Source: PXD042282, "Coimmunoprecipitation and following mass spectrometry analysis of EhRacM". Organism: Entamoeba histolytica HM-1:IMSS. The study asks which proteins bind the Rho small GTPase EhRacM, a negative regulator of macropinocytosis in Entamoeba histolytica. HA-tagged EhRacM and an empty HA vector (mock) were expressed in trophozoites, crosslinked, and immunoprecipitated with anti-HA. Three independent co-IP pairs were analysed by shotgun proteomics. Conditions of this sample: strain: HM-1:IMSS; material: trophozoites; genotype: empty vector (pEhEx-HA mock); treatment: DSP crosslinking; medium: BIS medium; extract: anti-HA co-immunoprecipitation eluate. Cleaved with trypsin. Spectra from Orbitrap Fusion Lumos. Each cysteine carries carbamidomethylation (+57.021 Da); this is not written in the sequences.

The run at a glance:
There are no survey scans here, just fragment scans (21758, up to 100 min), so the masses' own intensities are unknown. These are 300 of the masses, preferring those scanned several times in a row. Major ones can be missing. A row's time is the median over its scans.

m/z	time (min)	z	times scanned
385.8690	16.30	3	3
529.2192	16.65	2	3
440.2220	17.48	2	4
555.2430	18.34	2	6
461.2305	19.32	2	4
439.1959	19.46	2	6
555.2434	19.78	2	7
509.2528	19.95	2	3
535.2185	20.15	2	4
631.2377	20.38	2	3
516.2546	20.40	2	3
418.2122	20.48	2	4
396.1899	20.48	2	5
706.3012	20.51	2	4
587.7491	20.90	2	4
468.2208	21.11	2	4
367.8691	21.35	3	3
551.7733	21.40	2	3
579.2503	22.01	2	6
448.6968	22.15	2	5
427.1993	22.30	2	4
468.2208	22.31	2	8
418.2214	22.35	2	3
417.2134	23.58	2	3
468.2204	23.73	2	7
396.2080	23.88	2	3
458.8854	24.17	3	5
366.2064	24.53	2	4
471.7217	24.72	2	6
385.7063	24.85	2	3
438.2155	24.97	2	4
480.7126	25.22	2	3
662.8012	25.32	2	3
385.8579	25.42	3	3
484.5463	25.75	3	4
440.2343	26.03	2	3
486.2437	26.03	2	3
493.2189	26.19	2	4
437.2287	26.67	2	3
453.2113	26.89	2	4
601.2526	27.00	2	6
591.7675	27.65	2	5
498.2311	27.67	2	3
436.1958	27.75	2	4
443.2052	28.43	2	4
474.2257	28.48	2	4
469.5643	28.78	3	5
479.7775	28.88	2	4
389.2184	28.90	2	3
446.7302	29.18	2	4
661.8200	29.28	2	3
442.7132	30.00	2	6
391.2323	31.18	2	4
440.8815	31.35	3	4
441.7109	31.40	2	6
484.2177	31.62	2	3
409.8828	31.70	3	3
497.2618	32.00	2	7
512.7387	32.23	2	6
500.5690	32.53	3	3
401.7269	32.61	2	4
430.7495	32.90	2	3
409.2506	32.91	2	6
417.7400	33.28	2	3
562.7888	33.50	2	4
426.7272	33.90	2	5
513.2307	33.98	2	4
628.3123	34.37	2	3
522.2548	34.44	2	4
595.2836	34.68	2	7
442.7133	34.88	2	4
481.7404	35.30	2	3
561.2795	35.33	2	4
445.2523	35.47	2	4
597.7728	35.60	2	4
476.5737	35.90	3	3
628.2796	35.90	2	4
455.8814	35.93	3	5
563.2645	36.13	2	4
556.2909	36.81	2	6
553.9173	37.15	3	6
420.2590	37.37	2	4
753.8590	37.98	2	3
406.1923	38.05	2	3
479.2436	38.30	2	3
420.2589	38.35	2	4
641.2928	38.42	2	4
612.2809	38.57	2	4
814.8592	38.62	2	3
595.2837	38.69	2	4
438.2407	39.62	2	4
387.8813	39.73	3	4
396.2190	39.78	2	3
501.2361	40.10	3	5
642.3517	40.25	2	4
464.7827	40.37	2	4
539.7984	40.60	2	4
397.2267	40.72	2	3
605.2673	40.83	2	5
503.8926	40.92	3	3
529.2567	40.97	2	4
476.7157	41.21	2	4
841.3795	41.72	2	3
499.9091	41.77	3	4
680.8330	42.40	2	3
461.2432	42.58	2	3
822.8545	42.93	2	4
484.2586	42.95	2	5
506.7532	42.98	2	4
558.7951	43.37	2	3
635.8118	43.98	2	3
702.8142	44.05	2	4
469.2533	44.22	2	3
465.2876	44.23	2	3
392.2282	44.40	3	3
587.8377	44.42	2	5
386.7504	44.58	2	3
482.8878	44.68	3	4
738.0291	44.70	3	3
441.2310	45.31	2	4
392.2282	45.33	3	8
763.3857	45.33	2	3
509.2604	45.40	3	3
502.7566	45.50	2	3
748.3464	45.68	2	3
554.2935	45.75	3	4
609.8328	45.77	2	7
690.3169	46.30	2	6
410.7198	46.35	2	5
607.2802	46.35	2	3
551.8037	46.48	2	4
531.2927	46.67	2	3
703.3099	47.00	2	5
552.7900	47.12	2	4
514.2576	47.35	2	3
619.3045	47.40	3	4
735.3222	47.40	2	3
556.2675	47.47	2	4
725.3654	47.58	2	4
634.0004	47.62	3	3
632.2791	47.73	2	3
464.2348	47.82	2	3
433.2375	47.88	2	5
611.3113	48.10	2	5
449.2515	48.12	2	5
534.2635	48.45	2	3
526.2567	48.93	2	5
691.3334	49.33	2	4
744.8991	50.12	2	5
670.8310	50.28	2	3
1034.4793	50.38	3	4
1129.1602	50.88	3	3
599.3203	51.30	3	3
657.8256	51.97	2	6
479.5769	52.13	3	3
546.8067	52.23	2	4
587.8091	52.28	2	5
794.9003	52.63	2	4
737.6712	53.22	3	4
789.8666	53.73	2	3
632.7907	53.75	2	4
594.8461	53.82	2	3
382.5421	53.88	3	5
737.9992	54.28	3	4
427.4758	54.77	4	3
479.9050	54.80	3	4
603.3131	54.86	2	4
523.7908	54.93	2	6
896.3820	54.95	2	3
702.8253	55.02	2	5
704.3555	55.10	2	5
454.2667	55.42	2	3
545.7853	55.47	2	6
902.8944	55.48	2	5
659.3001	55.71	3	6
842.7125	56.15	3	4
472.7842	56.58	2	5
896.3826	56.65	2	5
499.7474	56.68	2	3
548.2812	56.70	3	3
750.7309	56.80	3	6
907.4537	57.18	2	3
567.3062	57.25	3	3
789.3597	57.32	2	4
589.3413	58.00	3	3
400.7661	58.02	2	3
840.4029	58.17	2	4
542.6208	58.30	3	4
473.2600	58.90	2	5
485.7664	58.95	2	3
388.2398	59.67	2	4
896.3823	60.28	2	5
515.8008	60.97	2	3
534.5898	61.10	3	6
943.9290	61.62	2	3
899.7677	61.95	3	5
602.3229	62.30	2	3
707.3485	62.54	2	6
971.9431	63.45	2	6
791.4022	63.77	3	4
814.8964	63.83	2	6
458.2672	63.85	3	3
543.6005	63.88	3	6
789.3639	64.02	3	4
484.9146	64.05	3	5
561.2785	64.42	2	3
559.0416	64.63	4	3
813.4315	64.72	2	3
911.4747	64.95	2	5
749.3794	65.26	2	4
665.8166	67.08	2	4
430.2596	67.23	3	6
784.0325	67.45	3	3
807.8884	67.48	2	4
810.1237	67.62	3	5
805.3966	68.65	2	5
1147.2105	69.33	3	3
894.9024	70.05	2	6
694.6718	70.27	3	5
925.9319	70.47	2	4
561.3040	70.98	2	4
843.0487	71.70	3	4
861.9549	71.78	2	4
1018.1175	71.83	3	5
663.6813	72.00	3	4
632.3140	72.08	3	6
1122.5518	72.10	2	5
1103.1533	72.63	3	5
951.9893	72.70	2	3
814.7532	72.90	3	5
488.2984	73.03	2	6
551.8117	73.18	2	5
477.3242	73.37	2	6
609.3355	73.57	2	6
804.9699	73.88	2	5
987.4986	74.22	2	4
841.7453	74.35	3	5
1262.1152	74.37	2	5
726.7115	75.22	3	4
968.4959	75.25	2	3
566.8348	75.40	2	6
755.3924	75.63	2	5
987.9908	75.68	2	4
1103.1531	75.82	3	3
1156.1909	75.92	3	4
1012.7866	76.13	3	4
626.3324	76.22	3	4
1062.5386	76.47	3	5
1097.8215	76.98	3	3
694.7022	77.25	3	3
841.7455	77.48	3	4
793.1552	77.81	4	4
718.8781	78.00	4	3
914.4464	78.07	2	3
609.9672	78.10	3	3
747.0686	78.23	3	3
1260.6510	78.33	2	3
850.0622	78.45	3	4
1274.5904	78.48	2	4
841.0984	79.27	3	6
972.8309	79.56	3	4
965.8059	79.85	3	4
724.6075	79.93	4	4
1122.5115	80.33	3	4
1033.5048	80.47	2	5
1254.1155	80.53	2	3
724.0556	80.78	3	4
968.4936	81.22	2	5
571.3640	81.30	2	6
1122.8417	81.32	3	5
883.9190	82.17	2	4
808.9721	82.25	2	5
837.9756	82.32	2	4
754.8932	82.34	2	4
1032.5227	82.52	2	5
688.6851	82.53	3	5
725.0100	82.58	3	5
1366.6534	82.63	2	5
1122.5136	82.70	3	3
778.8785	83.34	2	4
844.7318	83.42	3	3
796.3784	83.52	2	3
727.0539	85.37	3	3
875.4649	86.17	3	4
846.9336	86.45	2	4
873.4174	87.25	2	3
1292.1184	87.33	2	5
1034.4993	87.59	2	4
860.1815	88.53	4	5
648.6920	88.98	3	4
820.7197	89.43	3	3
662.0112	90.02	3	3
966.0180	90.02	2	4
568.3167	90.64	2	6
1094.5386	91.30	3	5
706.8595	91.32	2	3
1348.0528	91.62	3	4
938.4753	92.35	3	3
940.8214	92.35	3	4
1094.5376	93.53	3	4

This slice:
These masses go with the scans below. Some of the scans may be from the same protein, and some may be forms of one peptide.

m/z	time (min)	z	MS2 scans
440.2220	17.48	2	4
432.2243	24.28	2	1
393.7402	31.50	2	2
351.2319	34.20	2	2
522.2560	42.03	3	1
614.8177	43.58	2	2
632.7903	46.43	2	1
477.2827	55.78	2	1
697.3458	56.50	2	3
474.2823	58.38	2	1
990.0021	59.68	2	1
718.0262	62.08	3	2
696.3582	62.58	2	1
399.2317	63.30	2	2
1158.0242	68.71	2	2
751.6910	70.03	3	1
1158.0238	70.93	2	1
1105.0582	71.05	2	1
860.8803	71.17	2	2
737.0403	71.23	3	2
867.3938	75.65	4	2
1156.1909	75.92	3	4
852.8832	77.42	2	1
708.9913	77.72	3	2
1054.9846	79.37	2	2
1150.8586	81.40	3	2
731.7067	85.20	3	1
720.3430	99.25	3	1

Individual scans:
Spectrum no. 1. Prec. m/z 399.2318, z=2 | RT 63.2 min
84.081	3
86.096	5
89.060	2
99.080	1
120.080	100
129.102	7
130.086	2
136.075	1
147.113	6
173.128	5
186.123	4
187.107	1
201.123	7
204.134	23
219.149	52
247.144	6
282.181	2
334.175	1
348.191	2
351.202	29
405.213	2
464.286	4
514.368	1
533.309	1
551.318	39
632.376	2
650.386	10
Annotation: 147.113 y1 | 204.134 y2 | 351.202 y3 | 464.286 y4 | 551.318 y5 | 650.386 y6 | 247.144 b2 | 334.175 b3 | 129.102 y1-18 | 130.086 y1-17 | 186.123 y2-18 | 187.107 y2-17 | 533.309 y5-18 | 632.376 y6-18 | 219.149 a2 | 173.128 internal-SL-28 | 201.123 internal-SL | 348.191 internal-SLF | 405.213 internal-SLFG | 84.081 imm. K-17 | 86.096 imm. L/I | 120.080 imm. F
Best candidate: FVSLFGK [0.99]

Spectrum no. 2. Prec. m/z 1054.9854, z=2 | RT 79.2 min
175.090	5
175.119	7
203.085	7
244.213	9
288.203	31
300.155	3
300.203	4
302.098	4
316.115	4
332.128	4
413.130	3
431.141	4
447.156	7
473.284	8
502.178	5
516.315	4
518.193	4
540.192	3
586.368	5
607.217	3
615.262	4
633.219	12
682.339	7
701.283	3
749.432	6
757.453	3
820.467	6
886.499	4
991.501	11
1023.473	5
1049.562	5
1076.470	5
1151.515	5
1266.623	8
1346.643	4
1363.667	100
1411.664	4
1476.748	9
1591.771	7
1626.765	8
Annotation: 175.119 y1 | 288.203 y2 | 516.315 y4 | 757.453 y6 | 886.499 y7 | 1049.562 y8 | 1266.623 y10 | 1363.667 y11 | 682.339 y11(2+) | 1476.748 y12 | 1591.771 y13 | 203.085 b2 | 332.128 b3 | 447.156 b4 | 518.193 b5 | 633.219 b6 | 1346.643 y11-17 | 175.090 a2 | 300.155 internal-ADL | 302.098 internal-DAD | 316.115 internal-AED | 431.141 internal-EDAD | 607.217 internal-PGCYE
Best candidate: MAEDADLPGCYEQLLDIR [0.99]

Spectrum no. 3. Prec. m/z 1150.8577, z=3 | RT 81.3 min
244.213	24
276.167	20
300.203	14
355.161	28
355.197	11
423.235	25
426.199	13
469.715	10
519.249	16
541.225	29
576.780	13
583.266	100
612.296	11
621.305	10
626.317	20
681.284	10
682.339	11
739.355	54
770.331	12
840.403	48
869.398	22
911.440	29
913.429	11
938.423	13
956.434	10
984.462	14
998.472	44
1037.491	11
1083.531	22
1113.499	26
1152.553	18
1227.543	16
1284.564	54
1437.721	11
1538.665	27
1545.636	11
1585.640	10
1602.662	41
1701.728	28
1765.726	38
Annotation: 276.167 y2 | 423.235 y3 | 583.266 y4 | 682.339 y5 | 739.355 y6 | 840.403 y7 | 911.440 y8 | 998.472 y9 | 1113.499 y10 | 1227.543 y11 | 1284.564 y12 | 1545.636 y14 | 1602.662 y15 | 1765.726 y16 | 913.429 b9 | 984.462 b10 | 1083.531 b11 | 1538.665 y15-64 | 1585.640 y15-17 | 1701.728 y16-64 | 1152.553 b12-18 | 1437.721 b15-18 | 355.161 internal-PEQ | 426.199 internal-PEQA | 541.225 internal-PEQAD
Best candidate: ITPEQADGTAVSVVSMVYGNM(ox)GNDSATGVCFTR [0.99]

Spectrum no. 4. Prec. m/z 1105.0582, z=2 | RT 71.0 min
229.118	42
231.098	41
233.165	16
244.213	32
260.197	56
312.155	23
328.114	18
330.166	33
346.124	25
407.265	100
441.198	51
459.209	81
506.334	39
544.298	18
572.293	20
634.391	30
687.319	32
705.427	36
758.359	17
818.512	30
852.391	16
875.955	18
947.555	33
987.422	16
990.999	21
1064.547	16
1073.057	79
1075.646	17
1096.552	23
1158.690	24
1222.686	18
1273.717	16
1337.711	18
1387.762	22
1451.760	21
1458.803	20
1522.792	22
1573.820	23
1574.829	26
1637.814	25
Annotation: 260.197 y2 | 407.265 y3 | 506.334 y4 | 634.391 y5 | 705.427 y6 | 818.512 y7 | 947.555 y8 | 1075.646 y9 | 1222.686 y10 | 1337.711 y11 | 1451.760 y12 | 1522.792 y13 | 1637.814 y14 | 875.955 y15(2+) | 990.999 y17(2+) | 229.118 b2 | 330.166 b3 | 459.209 b4 | 572.293 b5 | 687.319 b6 | 758.359 b7 | 987.422 b9 | 852.391 b15(2+) | 1158.690 y10-64 | 1273.717 y11-64 | 1387.762 y12-64 | 1458.803 y13-64 | 1573.820 y14-64 | 312.155 b3-18 | 441.198 b4-18 | 544.298 a5 | 1073.057 precursor-64(2+) | 1096.552 precursor-17(2+) | 231.098 internal-TE | 328.114 internal-DTE-18 | 346.124 internal-DTE | 1574.829 y14-64 isotope
Best candidate: LDTELDANDM(ox)KELAQVFIK [0.99]

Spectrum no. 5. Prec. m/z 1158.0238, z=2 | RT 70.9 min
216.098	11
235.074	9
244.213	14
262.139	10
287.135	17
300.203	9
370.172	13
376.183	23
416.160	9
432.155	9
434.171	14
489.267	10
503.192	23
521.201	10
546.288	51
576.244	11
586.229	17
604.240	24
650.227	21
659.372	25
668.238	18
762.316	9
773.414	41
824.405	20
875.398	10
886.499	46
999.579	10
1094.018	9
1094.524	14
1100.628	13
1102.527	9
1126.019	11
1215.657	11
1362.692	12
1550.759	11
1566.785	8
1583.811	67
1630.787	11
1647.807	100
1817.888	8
Annotation: 262.139 y2 | 376.183 y3 | 489.267 y4 | 546.288 y5 | 659.372 y6 | 773.414 y7 | 886.499 y8 | 999.579 y9 | 1100.628 y10 | 1215.657 y11 | 1362.692 y12 | 1550.759 y14 | 1647.807 y15 | 824.405 y15(2+) | 216.098 b3 | 287.135 b4 | 668.238 b7 | 1583.811 y15-64 | 1630.787 y15-17 | 432.155 b5-18 | 650.227 b7-18 | 1126.019 precursor-64(2+) | 235.074 internal-AM(diox)
Best candidate: SGAAM(diox)SMPGMM(ox)DTILNLGLNDK [0.75] / SGAAMSM(diox)PGMM(ox)DTILNLGLNDK [0.10]

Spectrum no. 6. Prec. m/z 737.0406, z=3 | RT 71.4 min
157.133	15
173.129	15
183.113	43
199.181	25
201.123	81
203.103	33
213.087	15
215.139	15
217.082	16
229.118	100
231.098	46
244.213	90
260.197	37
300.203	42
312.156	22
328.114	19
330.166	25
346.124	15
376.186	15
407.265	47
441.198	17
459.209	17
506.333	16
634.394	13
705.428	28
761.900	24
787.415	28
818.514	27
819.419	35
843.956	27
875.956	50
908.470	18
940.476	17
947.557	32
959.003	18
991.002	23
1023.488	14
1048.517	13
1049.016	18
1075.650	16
The same neutral mass as scan 4, at another charge and at about the same time. The peaks in common include that scan's y4, y5, y6, y7, y8, y9, y15(2+) and y17(2+).
Annotation: 260.197 y2 | 407.265 y3 | 506.333 y4 | 634.394 y5 | 705.428 y6 | 818.514 y7 | 947.557 y8 | 1075.650 y9 | 761.900 y13(2+) | 819.419 y14(2+) | 875.956 y15(2+) | 940.476 y16(2+) | 991.002 y17(2+) | 1048.517 y18(2+) | 229.118 b2 | 330.166 b3 | 459.209 b4 | 787.415 y14-64(2+) | 843.956 y15-64(2+) | 959.003 y17-64(2+) | 312.156 b3-18 | 441.198 b4-18 | 1023.488 b18-17(2+) | 201.123 a2 | 203.103 internal-TE-28 | 213.087 internal-TE-18 | 217.082 internal-DT | 231.098 internal-TE | 328.114 internal-DTE-18 | 346.124 internal-DTE | 1049.016 y18(2+) isotope
Best candidate: LDTELDANDM(ox)KELAQVFIK [0.99]

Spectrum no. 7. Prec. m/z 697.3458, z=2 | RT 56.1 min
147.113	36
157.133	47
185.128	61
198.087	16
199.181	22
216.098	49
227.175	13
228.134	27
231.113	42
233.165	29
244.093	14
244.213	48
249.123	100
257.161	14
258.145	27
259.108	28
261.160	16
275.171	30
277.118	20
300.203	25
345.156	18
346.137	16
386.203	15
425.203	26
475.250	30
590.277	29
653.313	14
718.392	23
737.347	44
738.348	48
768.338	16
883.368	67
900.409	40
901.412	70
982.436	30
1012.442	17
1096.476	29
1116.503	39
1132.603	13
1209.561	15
Annotation: 147.113 y1 | 425.203 y3 | 653.313 y5 | 768.338 y6 | 883.368 y7 | 982.436 y8 | 1096.476 y9 | 1209.561 y10 | 185.128 b2 | 157.133 a2
Best candidate: IALNVDDEVYDK [0.99]
Likely also present: EFSQYFDAEQK/2 at m/z 696.31, with 275.171 y2 | 277.118 b2 | 475.250 y4 | 590.277 y5 | 737.347 y6 | 900.409 y7

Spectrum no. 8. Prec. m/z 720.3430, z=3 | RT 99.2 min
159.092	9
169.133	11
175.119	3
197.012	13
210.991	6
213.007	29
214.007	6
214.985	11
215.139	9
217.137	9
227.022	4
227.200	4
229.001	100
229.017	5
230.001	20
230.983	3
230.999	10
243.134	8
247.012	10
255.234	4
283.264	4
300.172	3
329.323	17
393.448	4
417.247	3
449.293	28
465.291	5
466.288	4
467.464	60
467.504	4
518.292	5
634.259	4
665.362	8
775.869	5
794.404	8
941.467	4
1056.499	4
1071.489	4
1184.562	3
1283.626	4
Annotation: 175.119 y1 | 417.247 y3 | 518.292 y4 | 665.362 y5 | 794.404 y6 | 941.467 y7 | 1056.499 y8 | 1184.562 y9 | 1283.626 y10 | 243.134 b2 | 215.139 a2
Best candidate: LEGYFHEVQDFEFTIER [0.90]

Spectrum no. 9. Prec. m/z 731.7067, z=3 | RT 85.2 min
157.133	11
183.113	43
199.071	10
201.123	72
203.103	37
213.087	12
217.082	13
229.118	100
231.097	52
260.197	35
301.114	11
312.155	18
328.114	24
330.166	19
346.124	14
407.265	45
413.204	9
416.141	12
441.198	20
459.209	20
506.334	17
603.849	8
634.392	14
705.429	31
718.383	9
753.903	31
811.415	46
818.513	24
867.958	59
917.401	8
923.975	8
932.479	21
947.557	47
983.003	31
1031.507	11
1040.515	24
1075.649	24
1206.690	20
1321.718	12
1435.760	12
Compared with scan 6, this peptide measures about 16.00 Da lighter. Shared peaks include that scan's y2, y3, y4, y5, y6, y7, y8 and y9. Shifted by that mass, divided by the ion's charge: scan 6's y13(2+) to 753.903, y14(2+) to 811.415, y15(2+) to 867.958, y16(2+) to 932.479, y17(2+) to 983.003.
Annotation: 260.197 y2 | 407.265 y3 | 506.334 y4 | 634.392 y5 | 705.429 y6 | 818.513 y7 | 947.557 y8 | 1075.649 y9 | 1206.690 y10 | 603.849 y10(2+) | 1321.718 y11 | 1435.760 y12 | 718.383 y12(2+) | 753.903 y13(2+) | 811.415 y14(2+) | 867.958 y15(2+) | 932.479 y16(2+) | 983.003 y17(2+) | 1040.515 y18(2+) | 229.118 b2 | 330.166 b3 | 459.209 b4 | 1031.507 y18-18(2+) | 312.155 b3-18 | 441.198 b4-18 | 201.123 a2 | 199.071 internal-DT-18 | 203.103 internal-TE-28 | 213.087 internal-TE-18 | 217.082 internal-DT | 231.097 internal-TE | 301.114 internal-DAN | 328.114 internal-DTE-18 | 346.124 internal-DTE | 416.141 internal-DAND
Best candidate: LDTELDANDMKELAQVFIK [0.99]

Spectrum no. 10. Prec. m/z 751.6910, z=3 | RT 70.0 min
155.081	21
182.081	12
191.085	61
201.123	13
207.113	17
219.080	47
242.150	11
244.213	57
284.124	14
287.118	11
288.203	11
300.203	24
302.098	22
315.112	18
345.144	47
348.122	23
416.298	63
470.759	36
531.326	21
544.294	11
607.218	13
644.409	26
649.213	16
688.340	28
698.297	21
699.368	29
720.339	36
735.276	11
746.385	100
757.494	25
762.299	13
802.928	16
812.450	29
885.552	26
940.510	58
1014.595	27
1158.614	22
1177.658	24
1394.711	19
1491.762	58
Annotation: 416.298 y3 | 531.326 y4 | 644.409 y5 | 757.494 y6 | 885.552 y7 | 1014.595 y8 | 1177.658 y9 | 1394.711 y11 | 1491.762 y12 | 746.385 y12(2+) | 802.928 y13(2+) | 219.080 b2 | 348.122 b3 | 649.213 b6 | 762.299 b7 | 155.081 b2-64 | 284.124 b3-64 | 698.297 b7-64 | 191.085 a2 | 242.150 internal-QL | 302.098 internal-DAD | 315.112 internal-PGC | 607.218 internal-PGCYE | 735.276 internal-PGCYEQ
Best candidate: M(ox)AEDADLPGCYEQLLDIRK [0.99]

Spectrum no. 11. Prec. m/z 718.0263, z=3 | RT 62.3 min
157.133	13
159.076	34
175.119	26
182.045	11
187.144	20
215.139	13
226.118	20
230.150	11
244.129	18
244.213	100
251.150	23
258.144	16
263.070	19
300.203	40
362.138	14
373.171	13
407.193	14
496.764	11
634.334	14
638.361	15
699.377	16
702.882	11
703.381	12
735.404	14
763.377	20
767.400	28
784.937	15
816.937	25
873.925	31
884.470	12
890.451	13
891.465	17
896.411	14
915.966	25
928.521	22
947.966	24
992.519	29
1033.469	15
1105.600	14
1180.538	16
Annotation: 175.119 y1 | 634.334 y5 | 763.377 y6 | 891.465 y7 | 992.519 y8 | 496.764 y8(2+) | 1105.600 y9 | 638.361 y11(2+) | 702.882 y12(2+) | 767.400 y13(2+) | 816.937 y14(2+) | 890.451 y15(2+) | 947.966 y16(2+) | 159.076 b2 | 258.144 b3 | 373.171 b4 | 915.966 b17(2+) | 699.377 y6-64 | 928.521 y8-64 | 735.404 y13-64(2+) | 784.937 y14-64(2+) | 230.150 a3 | 187.144 internal-IT-28 | 215.139 internal-IT | 263.070 internal-DM(ox) | 362.138 internal-VDM(ox) | 703.381 y12(2+) isotope
Best candidate: TGVDM(ox)VEEGLITKEQAIM(ox)R [0.99]

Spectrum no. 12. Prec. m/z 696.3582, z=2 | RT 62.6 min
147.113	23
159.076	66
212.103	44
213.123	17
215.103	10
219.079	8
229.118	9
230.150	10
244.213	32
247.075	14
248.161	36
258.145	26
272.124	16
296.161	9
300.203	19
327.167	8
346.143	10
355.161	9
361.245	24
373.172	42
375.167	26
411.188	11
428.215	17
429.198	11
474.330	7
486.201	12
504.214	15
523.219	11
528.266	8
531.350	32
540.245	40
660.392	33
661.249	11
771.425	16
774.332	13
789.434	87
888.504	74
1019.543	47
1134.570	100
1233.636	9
Against scan 11, this peptide measures about 760.36 Da lighter. Recurring here: that scan's b2, b3 and b4.
Annotation: 147.113 y1 | 248.161 y2 | 361.245 y3 | 474.330 y4 | 531.350 y5 | 660.392 y6 | 789.434 y7 | 888.504 y8 | 1019.543 y9 | 1134.570 y10 | 1233.636 y11 | 159.076 b2 | 258.145 b3 | 373.172 b4 | 504.214 b5 | 771.425 y7-18 | 355.161 b4-18 | 486.201 b5-18 | 230.150 a3 | 215.103 internal-VD | 219.079 internal-DM-28 | 229.118 internal-VE | 247.075 internal-DM | 272.124 internal-GVD | 346.143 internal-VDM | 429.198 internal-EEGL
Best candidate: TGVDMVEEGLITK [0.99]

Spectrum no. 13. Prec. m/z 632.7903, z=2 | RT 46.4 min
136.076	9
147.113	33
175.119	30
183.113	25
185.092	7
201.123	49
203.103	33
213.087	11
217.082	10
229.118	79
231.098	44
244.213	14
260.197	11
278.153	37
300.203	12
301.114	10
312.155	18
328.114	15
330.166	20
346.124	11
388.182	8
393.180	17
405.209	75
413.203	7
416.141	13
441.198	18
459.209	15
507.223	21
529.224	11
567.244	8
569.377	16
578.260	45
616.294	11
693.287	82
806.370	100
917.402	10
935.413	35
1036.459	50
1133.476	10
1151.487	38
Compared with scan 9, the neutral mass is about 928.53 Da lighter. Shared peaks include scan 9's b2, b3 and b4. Shifted by that mass: scan 9's y9 to 147.113 (y1 here), y10 to 278.153 (y2 here), y11 to 393.180 (y3 here), y12 to 507.223 (y4 here).
Annotation: 147.113 y1 | 278.153 y2 | 393.180 y3 | 507.223 y4 | 578.260 y5 | 693.287 y6 | 806.370 y7 | 935.413 y8 | 1036.459 y9 | 1151.487 y10 | 229.118 b2 | 330.166 b3 | 459.209 b4 | 917.402 y8-18 | 1133.476 y10-18 | 567.244 y10-18(2+) | 312.155 b3-18 | 441.198 b4-18 | 201.123 a2 | 203.103 internal-TE-28 | 213.087 internal-TE-18 | 217.082 internal-DT | 231.098 internal-TE | 301.114 internal-DAN | 328.114 internal-DTE-18 | 346.124 internal-DTE | 416.141 internal-DAND
Best candidate: LDTELDANDMK [0.99]

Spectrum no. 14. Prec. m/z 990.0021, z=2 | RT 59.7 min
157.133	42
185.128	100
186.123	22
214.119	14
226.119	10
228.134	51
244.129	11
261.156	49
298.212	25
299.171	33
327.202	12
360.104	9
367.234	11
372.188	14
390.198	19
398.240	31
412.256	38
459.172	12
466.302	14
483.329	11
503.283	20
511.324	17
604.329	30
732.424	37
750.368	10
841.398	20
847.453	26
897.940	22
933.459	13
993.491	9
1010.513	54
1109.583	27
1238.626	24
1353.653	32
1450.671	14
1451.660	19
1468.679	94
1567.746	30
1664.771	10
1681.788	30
Compared with scan 7, this peptide measures about 585.31 Da heavier. Shared peaks include that scan's b2. Shifted by that mass: that scan's y1 to 732.424 (y6 here), y3 to 1010.513 (y8 here), y5 to 1238.626 (y10 here), y6 to 1353.653 (y11 here), y7 to 1468.679 (y12 here).
Annotation: 261.156 y2 | 390.198 y3 | 503.283 y4 | 604.329 y5 | 732.424 y6 | 847.453 y7 | 1010.513 y8 | 1109.583 y9 | 1238.626 y10 | 1353.653 y11 | 1468.679 y12 | 1567.746 y13 | 1681.788 y14 | 841.398 y14(2+) | 897.940 y15(2+) | 933.459 y16(2+) | 185.128 b2 | 298.212 b3 | 412.256 b4 | 511.324 b5 | 244.129 y2-17 | 372.188 y3-18 | 993.491 y8-17 | 1450.671 y12-18 | 1451.660 y12-17 | 1664.771 y14-17 | 157.133 a2 | 483.329 a5 | 186.123 internal-NV-28 | 214.119 internal-NV | 228.134 internal-LN | 299.171 internal-ALN | 327.202 internal-LNV | 360.104 internal-DDE | 398.240 internal-ALNV | 459.172 internal-VDDE
Best candidate: IALNVDDEVYDKTLENK [0.99]

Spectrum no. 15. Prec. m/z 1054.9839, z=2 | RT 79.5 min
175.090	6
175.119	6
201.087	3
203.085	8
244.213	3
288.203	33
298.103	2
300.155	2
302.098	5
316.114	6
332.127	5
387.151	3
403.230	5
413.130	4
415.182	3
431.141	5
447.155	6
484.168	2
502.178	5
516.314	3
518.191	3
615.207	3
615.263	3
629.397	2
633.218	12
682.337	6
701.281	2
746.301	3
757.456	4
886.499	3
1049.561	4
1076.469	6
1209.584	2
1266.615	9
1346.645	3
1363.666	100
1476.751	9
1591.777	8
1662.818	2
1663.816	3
The same precursor as scan 2 and at about the same time. Recurring here: scan 2's y6, y7, y8, y10, y11, y11(2+), y12 and y13.
Annotation: 175.119 y1 | 288.203 y2 | 403.230 y3 | 516.314 y4 | 629.397 y5 | 757.456 y6 | 886.499 y7 | 1049.561 y8 | 1209.584 y9 | 1266.615 y10 | 1363.666 y11 | 682.337 y11(2+) | 1476.751 y12 | 1591.777 y13 | 1662.818 y14 | 203.085 b2 | 332.127 b3 | 447.155 b4 | 518.191 b5 | 633.218 b6 | 746.301 b7 | 1346.645 y11-17 | 615.207 b6-18 | 175.090 a2 | 201.087 internal-AE | 298.103 internal-AED-18 | 300.155 internal-ADL | 302.098 internal-DAD | 316.114 internal-AED | 387.151 internal-AEDA | 415.182 internal-DADL | 431.141 internal-EDAD | 1663.816 y14 isotope
Best candidate: MAEDADLPGCYEQLLDIR [0.99]

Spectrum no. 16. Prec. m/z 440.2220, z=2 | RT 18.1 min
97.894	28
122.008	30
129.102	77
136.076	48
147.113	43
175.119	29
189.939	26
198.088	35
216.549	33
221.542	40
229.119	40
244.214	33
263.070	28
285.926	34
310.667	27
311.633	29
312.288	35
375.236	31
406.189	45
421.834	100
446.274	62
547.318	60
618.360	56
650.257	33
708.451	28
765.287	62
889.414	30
Annotation: 175.119 y1 | 375.236 y3 | 446.274 y4 | 547.318 y5 | 618.360 y6 | 198.088 b2-64
Best candidate: M(ox)NATATVR [0.99]

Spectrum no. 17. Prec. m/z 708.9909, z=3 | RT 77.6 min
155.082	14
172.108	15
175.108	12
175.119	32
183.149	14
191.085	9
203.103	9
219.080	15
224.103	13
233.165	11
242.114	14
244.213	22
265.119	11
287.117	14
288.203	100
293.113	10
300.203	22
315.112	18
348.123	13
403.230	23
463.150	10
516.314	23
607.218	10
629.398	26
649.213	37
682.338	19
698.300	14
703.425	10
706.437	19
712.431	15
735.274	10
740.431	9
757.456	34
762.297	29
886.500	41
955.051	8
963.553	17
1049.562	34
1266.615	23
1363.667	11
Relative to scan 2, the neutral mass is about 15.99 Da heavier. The peaks in common include scan 2's y2, y4, y6, y7, y8, y10, y11 and y11(2+). Moved by the same mass: that scan's b2 to 219.080, b3 to 348.123, b4 to 463.150, b6 to 649.213.
Annotation: 175.119 y1 | 288.203 y2 | 403.230 y3 | 516.314 y4 | 629.398 y5 | 757.456 y6 | 886.500 y7 | 1049.562 y8 | 1266.615 y10 | 1363.667 y11 | 682.338 y11(2+) | 219.080 b2 | 348.123 b3 | 463.150 b4 | 649.213 b6 | 762.297 b7 | 740.431 y6-17 | 155.082 b2-64 | 698.300 b7-64 | 191.085 a2 | 265.119 internal-YE-28 | 293.113 internal-YE | 315.112 internal-PGC | 607.218 internal-PGCYE | 735.274 internal-PGCYEQ
Best candidate: M(ox)AEDADLPGCYEQLLDIR [0.99]

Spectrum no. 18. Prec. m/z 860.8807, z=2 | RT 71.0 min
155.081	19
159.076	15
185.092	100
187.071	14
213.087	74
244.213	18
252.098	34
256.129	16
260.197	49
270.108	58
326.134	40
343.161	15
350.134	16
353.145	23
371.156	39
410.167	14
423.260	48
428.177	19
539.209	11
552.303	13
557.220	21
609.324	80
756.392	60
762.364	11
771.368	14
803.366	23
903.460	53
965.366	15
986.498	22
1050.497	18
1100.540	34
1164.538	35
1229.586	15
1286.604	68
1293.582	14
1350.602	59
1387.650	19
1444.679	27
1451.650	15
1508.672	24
Annotation: 260.197 y2 | 423.260 y3 | 552.303 y4 | 609.324 y5 | 756.392 y6 | 903.460 y7 | 1050.497 y8 | 1164.538 y9 | 1293.582 y10 | 1350.602 y11 | 1451.650 y12 | 1508.672 y13 | 803.366 y14(2+) | 213.087 b2 | 270.108 b3 | 371.156 b4 | 428.177 b5 | 557.220 b6 | 965.366 b9 | 986.498 y8-64 | 1100.540 y9-64 | 1229.586 y10-64 | 1286.604 y11-64 | 1387.650 y12-64 | 1444.679 y13-64 | 771.368 y14-64(2+) | 252.098 b3-18 | 353.145 b4-18 | 410.167 b5-18 | 539.209 b6-18 | 185.092 a2 | 343.161 a4 | 155.081 internal-PG | 159.076 internal-GT | 187.071 internal-GE | 256.129 internal-PGT | 350.134 internal-GEY
Best candidate: DPGTGENM(ox)FFGEYLK [0.99]

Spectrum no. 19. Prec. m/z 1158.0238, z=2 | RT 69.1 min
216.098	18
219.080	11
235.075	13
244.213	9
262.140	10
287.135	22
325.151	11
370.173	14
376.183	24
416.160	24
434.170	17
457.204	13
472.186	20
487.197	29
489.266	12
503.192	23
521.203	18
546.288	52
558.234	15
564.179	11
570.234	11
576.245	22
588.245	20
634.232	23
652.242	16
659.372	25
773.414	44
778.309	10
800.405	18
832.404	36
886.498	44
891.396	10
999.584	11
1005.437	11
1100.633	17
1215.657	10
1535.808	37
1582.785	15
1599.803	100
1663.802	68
Annotation: 262.140 y2 | 376.183 y3 | 489.266 y4 | 546.288 y5 | 659.372 y6 | 773.414 y7 | 886.498 y8 | 999.584 y9 | 1100.633 y10 | 1215.657 y11 | 1663.802 y15 | 832.404 y15(2+) | 216.098 b3 | 287.135 b4 | 434.170 b5 | 521.203 b6 | 652.242 b7 | 370.173 b5-64 | 416.160 b5-18 | 457.204 b6-64 | 503.192 b6-18 | 588.245 b7-64 | 634.232 b7-18 | 219.080 internal-AM(ox) | 235.075 internal-M(ox)S | 564.179 internal-PGMM(diox)D
Best candidate: SGAAM(ox)SMPGMM(diox)DTILNLGLNDK [0.45] / SGAAM(ox)SMPGM(diox)MDTILNLGLNDK [0.40]

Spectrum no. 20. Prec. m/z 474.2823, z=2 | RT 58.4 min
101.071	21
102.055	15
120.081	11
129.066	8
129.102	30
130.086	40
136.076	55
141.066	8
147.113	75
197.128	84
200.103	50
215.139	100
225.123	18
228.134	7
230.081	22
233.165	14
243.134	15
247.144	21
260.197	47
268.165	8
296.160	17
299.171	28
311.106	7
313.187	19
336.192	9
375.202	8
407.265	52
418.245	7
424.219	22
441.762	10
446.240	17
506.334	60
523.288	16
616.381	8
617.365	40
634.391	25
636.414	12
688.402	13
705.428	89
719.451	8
Against scan 9, the neutral mass is about 1245.55 Da lighter. Shared peaks include that scan's y2, y3, y4, y5 and y6.
Annotation: 147.113 y1 | 260.197 y2 | 407.265 y3 | 506.334 y4 | 634.391 y5 | 705.428 y6 | 243.134 b2 | 129.102 y1-18 | 130.086 y1-17 | 617.365 y5-17 | 688.402 y6-17 | 225.123 b2-18 | 296.160 b3-18 | 424.219 b4-18 | 523.288 b5-18 | 102.055 a1 | 215.139 a2 | 200.103 internal-AQ | 228.134 internal-QV | 247.144 internal-VF | 299.171 internal-AQV | 313.187 internal-LAQ | 375.202 internal-QVF | 446.240 internal-AQVF | 101.071 imm. Q | 120.081 imm. F
Best candidate: ELAQVFIK [0.99]

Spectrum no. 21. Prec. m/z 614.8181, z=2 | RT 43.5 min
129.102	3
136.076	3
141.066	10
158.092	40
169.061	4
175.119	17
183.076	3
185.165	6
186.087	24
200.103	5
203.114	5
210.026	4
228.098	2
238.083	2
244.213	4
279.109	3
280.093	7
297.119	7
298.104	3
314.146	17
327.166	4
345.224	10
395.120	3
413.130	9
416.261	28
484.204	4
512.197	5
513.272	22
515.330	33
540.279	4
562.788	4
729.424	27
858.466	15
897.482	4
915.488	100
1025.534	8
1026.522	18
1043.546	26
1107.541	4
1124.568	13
Annotation: 175.119 y1 | 345.224 y3 | 416.261 y4 | 515.330 y5 | 729.424 y7 | 858.466 y8 | 915.488 y9 | 1043.546 y10 | 186.087 b2 | 314.146 b3 | 897.482 y9-18 | 1025.534 y10-18 | 1026.522 y10-17 | 513.272 y10-18(2+) | 169.061 b2-17 | 297.119 b3-17 | 158.092 a2 | 200.103 internal-AQ
Best candidate: NAQGEDVVAGIR [0.99]

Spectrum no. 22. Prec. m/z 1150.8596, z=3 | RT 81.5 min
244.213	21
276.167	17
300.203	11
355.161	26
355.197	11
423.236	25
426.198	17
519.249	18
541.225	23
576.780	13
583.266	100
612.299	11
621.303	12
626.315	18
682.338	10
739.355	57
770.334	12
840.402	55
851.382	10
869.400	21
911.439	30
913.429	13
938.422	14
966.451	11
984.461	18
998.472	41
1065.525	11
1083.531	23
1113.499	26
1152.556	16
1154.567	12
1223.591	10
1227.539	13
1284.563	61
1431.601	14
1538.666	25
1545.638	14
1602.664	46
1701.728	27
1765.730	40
The same precursor as scan 3 and at about the same time. Shared peaks include scan 3's y8, y9, y10, y11, y12, y14, y15 and y16.
Annotation: 276.167 y2 | 423.236 y3 | 583.266 y4 | 682.338 y5 | 739.355 y6 | 840.402 y7 | 911.439 y8 | 998.472 y9 | 1113.499 y10 | 1227.539 y11 | 1284.563 y12 | 1431.601 y13 | 1545.638 y14 | 1602.664 y15 | 1765.730 y16 | 913.429 b9 | 984.461 b10 | 1083.531 b11 | 1538.666 y15-64 | 1701.728 y16-64 | 966.451 b10-18 | 1065.525 b11-18 | 1152.556 b12-18 | 355.161 internal-PEQ | 426.198 internal-PEQA | 541.225 internal-PEQAD
Best candidate: ITPEQADGTAVSVVSMVYGNM(ox)GNDSATGVCFTR [0.99]

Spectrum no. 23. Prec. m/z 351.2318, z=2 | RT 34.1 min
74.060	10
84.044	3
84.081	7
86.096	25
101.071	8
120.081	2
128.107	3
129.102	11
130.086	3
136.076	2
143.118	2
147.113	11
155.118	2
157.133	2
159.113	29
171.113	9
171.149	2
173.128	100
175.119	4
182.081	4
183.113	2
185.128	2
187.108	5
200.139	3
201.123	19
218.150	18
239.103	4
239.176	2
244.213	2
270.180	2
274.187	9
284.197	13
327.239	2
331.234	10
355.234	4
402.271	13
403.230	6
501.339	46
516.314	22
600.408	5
Annotation: 147.113 y1 | 218.150 y2 | 331.234 y3 | 402.271 y4 | 501.339 y5 | 600.408 y6 | 201.123 b2 | 129.102 y1-18 | 130.086 y1-17 | 200.139 y2-18 | 183.113 b2-18 | 74.060 a1 | 173.128 a2 | 143.118 internal-VA-28 | 157.133 internal-AL-28 | 171.113 internal-VA | 185.128 internal-AL | 270.180 internal-VVA | 284.197 internal-VAL | 355.234 internal-VALA | 84.081 imm. K-17 | 86.096 imm. L/I
Best candidate: TVVALAK [0.99]

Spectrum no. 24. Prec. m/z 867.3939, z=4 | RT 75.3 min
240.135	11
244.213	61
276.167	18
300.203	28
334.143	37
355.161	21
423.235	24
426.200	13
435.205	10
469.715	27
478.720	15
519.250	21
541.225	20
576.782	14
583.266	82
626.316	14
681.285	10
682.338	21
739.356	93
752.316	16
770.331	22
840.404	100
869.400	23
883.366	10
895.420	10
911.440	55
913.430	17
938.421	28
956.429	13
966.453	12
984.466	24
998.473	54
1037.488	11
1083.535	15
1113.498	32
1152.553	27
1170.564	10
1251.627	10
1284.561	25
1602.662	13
Compared with scan 22, the neutral mass is about 15.99 Da heavier. Recurring here: scan 22's y5, y6, y7, y8, y9, y10, y12 and y15.
Annotation: 276.167 y2 | 423.235 y3 | 583.266 y4 | 682.338 y5 | 739.356 y6 | 840.404 y7 | 911.440 y8 | 998.473 y9 | 1113.498 y10 | 1284.561 y12 | 1602.662 y15 | 883.366 y16(2+) | 913.430 b9 | 984.466 b10 | 1083.535 b11 | 1170.564 b12 | 895.420 b9-18 | 966.453 b10-18 | 1152.553 b12-18 | 1251.627 b13-18 | 334.143 internal-VSM(ox) | 355.161 internal-PEQ | 426.200 internal-PEQA | 541.225 internal-PEQAD
Best candidate: ITPEQADGTAVSVVSM(ox)VYGNM(ox)GNDSATGVCFTR [0.99]

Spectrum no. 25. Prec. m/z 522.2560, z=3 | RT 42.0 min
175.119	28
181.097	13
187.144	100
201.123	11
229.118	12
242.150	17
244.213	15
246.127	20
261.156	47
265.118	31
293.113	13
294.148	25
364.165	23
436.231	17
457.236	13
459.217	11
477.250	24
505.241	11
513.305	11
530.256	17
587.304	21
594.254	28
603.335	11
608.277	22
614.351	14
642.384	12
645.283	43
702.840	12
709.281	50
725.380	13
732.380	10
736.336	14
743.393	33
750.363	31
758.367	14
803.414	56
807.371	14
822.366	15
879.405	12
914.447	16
Annotation: 294.148 y2 | 594.254 y5 | 709.281 y6 | 822.366 y7 | 513.305 b5 | 614.351 b6 | 743.393 b7 | 459.217 y4-64 | 530.256 y5-64 | 645.283 y6-64 | 758.367 y7-64 | 725.380 b7-18 | 477.250 b9-18(2+)
Best candidate: GVKLDTELDANDM(ox)K [0.90]
Likely also present: YECIIGCK/2 at m/z 521.74, with 293.113 b2 | 364.165 y3 | 736.336 b6 | 750.363 y6 | 879.405 y7

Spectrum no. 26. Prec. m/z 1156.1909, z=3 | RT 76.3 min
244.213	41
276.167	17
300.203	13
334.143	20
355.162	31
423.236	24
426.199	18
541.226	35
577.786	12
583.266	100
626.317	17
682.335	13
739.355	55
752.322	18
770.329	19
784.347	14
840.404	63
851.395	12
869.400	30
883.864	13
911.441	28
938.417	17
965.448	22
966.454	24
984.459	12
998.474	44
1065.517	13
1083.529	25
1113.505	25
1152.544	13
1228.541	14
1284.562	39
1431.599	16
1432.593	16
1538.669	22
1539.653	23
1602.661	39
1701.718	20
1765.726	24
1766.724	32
Same neutral mass as scan 24, in a different charge state. The peaks in common include that scan's y5, y6, y7, y8, y9, y10, y12 and y15.
Annotation: 276.167 y2 | 423.236 y3 | 583.266 y4 | 682.335 y5 | 739.355 y6 | 840.404 y7 | 911.441 y8 | 998.474 y9 | 1113.505 y10 | 1284.562 y12 | 1431.599 y13 | 1602.661 y15 | 1765.726 y16 | 984.459 b10 | 1083.529 b11 | 1538.669 y15-64 | 966.454 b10-18 | 1065.517 b11-18 | 1152.544 b12-18 | 334.143 internal-VSM(ox) | 355.162 internal-PEQ | 426.199 internal-PEQA | 541.226 internal-PEQAD | 1432.593 y13 isotope | 1766.724 y16 isotope
Best candidate: ITPEQADGTAVSVVSM(ox)VYGNM(ox)GNDSATGVCFTR [0.90]

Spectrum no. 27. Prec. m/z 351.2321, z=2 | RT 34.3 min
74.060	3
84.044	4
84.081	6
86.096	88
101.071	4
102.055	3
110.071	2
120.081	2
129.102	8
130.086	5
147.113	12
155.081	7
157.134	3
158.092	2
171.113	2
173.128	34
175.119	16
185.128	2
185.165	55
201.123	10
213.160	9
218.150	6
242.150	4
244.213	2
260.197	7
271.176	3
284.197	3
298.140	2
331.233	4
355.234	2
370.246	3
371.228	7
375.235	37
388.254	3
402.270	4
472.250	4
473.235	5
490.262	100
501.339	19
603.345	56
Same precursor as scan 23 and at about the same time. Shared peaks include scan 23's b2, y1, y2, y3, y4 and y5.
Annotation: 147.113 y1 | 218.150 y2 | 331.233 y3 | 402.270 y4 | 501.339 y5 | 201.123 b2 | 371.228 b4 | 129.102 y1-18 | 130.086 y1-17 | 74.060 a1 | 173.128 a2 | 284.197 internal-VAL | 355.234 internal-VALA | 84.081 imm. K-17 | 86.096 imm. L/I
Best candidate: TVVALAK [0.99]

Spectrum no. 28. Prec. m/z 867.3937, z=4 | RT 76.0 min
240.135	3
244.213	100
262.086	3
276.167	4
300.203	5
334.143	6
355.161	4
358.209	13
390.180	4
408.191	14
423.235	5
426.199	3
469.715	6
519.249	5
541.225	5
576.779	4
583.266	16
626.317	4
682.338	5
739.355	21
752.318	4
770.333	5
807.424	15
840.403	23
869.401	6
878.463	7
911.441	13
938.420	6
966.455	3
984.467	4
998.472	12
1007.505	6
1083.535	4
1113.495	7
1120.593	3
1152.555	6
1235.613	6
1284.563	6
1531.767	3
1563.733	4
Same precursor as scan 24. Shared peaks include that scan's y4, y5, y6, y7, y8, y9, y10 and y12.
Annotation: 276.167 y2 | 423.235 y3 | 583.266 y4 | 682.338 y5 | 739.355 y6 | 840.403 y7 | 911.441 y8 | 998.472 y9 | 1113.495 y10 | 1284.563 y12 | 984.467 b10 | 1083.535 b11 | 966.455 b10-18 | 1152.555 b12-18 | 334.143 internal-VSM(ox) | 355.161 internal-PEQ | 426.199 internal-PEQA | 541.225 internal-PEQAD
Best candidate: ITPEQADGTAVSVVSM(ox)VYGNM(ox)GNDSATGVCFTR [0.90]

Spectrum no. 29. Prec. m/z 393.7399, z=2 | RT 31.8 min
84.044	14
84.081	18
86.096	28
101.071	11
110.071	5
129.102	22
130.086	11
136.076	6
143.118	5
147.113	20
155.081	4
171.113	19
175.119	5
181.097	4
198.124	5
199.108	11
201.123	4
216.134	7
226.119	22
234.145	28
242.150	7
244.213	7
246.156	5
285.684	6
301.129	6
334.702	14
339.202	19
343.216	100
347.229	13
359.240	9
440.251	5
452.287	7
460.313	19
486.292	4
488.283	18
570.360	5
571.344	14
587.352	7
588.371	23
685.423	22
Annotation: 147.113 y1 | 234.145 y2 | 347.229 y3 | 460.313 y4 | 588.371 y5 | 685.423 y6 | 343.216 y6(2+) | 199.108 b2 | 440.251 b4 | 129.102 y1-18 | 130.086 y1-17 | 216.134 y2-18 | 570.360 y5-18 | 571.344 y5-17 | 285.684 y5-18(2+) | 334.702 y6-17(2+) | 181.097 b2-18 | 171.113 a2 | 198.124 internal-PQ-28 | 201.123 internal-IS | 226.119 internal-PQ | 242.150 internal-QI | 339.202 internal-PQI | 452.287 internal-PQII | 84.044 imm. Q-17 | 84.081 imm. K-17 | 86.096 imm. L/I | 101.071 imm. Q
Best candidate: TPQIISK [0.99]

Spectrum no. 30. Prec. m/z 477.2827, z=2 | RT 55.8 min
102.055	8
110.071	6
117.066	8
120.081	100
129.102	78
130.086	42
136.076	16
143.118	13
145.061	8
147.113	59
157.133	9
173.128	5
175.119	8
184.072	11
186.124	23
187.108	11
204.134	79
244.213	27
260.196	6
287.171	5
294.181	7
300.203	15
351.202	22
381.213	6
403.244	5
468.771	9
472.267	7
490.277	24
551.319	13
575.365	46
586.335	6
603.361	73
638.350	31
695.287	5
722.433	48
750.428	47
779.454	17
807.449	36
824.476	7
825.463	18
Compared with scan 1, the neutral mass is about 156.10 Da heavier. Recurring here: that scan's y1, y2, y3 and y5. Moved by the same mass: that scan's b2 to 403.244 (b3 here), b3 to 490.277 (b4 here).
Annotation: 147.113 y1 | 204.134 y2 | 351.202 y3 | 551.319 y5 | 403.244 b3 | 490.277 b4 | 603.361 b5 | 750.428 b6 | 807.449 b7 | 129.102 y1-18 | 130.086 y1-17 | 186.124 y2-18 | 187.108 y2-17 | 472.267 b4-18 | 586.335 b5-17 | 575.365 a5 | 722.433 a6 | 779.454 a7 | 468.771 precursor-17(2+) | 120.081 imm. F
Best candidate: RFVSLFGK [0.99]

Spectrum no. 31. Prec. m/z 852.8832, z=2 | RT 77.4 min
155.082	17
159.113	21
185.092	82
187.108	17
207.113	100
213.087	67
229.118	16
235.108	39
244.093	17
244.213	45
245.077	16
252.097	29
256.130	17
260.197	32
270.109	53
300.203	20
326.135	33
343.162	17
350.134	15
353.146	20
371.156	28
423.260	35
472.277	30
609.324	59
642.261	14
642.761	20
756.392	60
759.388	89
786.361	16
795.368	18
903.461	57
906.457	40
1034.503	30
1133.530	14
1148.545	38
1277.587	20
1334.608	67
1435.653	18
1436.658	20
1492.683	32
Against scan 18, the neutral mass is about 16.00 Da lighter. The peaks in common include scan 18's b2, b3, b4, y2, y3, y5, y6 and y7. Shifted by that mass: that scan's y8 to 1034.503, y9 to 1148.545, y10 to 1277.587, y11 to 1334.608, y12 to 1435.653.
Annotation: 260.197 y2 | 423.260 y3 | 609.324 y5 | 756.392 y6 | 903.461 y7 | 1034.503 y8 | 1148.545 y9 | 1277.587 y10 | 1334.608 y11 | 1435.653 y12 | 1492.683 y13 | 795.368 y14(2+) | 213.087 b2 | 270.109 b3 | 371.156 b4 | 786.361 y14-18(2+) | 252.097 b3-18 | 353.146 b4-18 | 185.092 a2 | 343.162 a4 | 155.082 internal-PG | 244.093 internal-EN | 256.130 internal-PGT | 350.134 internal-GEY | 1436.658 y12 isotope
Best candidate: DPGTGENMFFGEYLK [0.99]

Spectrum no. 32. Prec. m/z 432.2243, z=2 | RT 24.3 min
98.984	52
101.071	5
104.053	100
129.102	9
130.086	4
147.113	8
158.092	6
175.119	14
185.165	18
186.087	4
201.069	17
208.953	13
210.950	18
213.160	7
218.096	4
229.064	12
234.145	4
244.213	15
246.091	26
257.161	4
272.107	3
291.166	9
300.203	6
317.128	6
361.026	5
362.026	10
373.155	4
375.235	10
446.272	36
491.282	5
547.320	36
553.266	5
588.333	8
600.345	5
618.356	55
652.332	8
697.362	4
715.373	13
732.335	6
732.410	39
Against scan 16, the neutral mass is about 16.00 Da lighter. Recurring here: that scan's y1, y3, y4, y5 and y6.
Annotation: 175.119 y1 | 375.235 y3 | 446.272 y4 | 547.320 y5 | 618.356 y6 | 246.091 b2 | 317.128 b3 | 158.092 y1-17 | 257.161 y2-17 | 600.345 y6-18 | 715.373 y7-17 | 229.064 b2-17 | 218.096 a2 | 186.087 internal-NA | 104.053 imm. M
Best candidate: MNATATVR [0.99]

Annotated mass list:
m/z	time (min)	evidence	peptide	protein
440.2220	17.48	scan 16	M(ox)NATATVR	PPDK
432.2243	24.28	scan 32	MNATATVR	PPDK
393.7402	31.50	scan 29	TPQIISK	PPDK
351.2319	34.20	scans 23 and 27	TVVALAK	PPDK
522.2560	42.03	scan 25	GVKLDTELDANDM(ox)K	PPDK
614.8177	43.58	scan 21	NAQGEDVVAGIR	PPDK
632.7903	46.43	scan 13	LDTELDANDMK	PPDK
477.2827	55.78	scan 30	RFVSLFGK	PPDK
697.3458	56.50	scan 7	IALNVDDEVYDK	PPDK
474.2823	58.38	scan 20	ELAQVFIK	PPDK
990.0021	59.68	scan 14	IALNVDDEVYDKTLENK	PPDK
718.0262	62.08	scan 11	TGVDM(ox)VEEGLITKEQAIM(ox)R	PPDK
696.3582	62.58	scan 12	TGVDMVEEGLITK	PPDK
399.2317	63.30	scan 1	FVSLFGK	PPDK
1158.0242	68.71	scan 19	SGAAM(ox)SMPGMM(diox)DTILNLGLNDK (site uncertain)	PPDK
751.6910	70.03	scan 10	M(ox)AEDADLPGCYEQLLDIRK	PPDK
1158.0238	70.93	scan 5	SGAAM(diox)SMPGMM(ox)DTILNLGLNDK (site uncertain)	PPDK
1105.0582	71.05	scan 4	LDTELDANDM(ox)KELAQVFIK	PPDK
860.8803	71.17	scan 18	DPGTGENM(ox)FFGEYLK	PPDK
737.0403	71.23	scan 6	LDTELDANDM(ox)KELAQVFIK	PPDK
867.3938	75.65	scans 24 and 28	ITPEQADGTAVSVVSM(ox)VYGNM(ox)GNDSATGVCFTR	PPDK
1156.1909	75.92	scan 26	ITPEQADGTAVSVVSM(ox)VYGNM(ox)GNDSATGVCFTR	PPDK
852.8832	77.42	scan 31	DPGTGENMFFGEYLK	PPDK
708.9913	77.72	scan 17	M(ox)AEDADLPGCYEQLLDIR	PPDK
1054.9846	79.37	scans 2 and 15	MAEDADLPGCYEQLLDIR	PPDK
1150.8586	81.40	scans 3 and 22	ITPEQADGTAVSVVSMVYGNM(ox)GNDSATGVCFTR	PPDK
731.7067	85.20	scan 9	LDTELDANDMKELAQVFIK	PPDK
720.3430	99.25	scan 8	LEGYFHEVQDFEFTIER	PPDK

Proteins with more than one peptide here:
- Scans 1, 2, 3, 4, 5, 6, 7, 8, 9, 10, 11, 12, 13, 14, 15, 16, 17, 18, 19, 20, 21, 22, 23, 24, 25, 26, 27, 28, 29, 30, 31 and 32: 20 peptides of Pyruvate, phosphate dikinase (PPDK, P37213). These scans cover residues 92-120, 134-158, 163-184, 227-312, 314-330 and 343-369 of its 885 residues.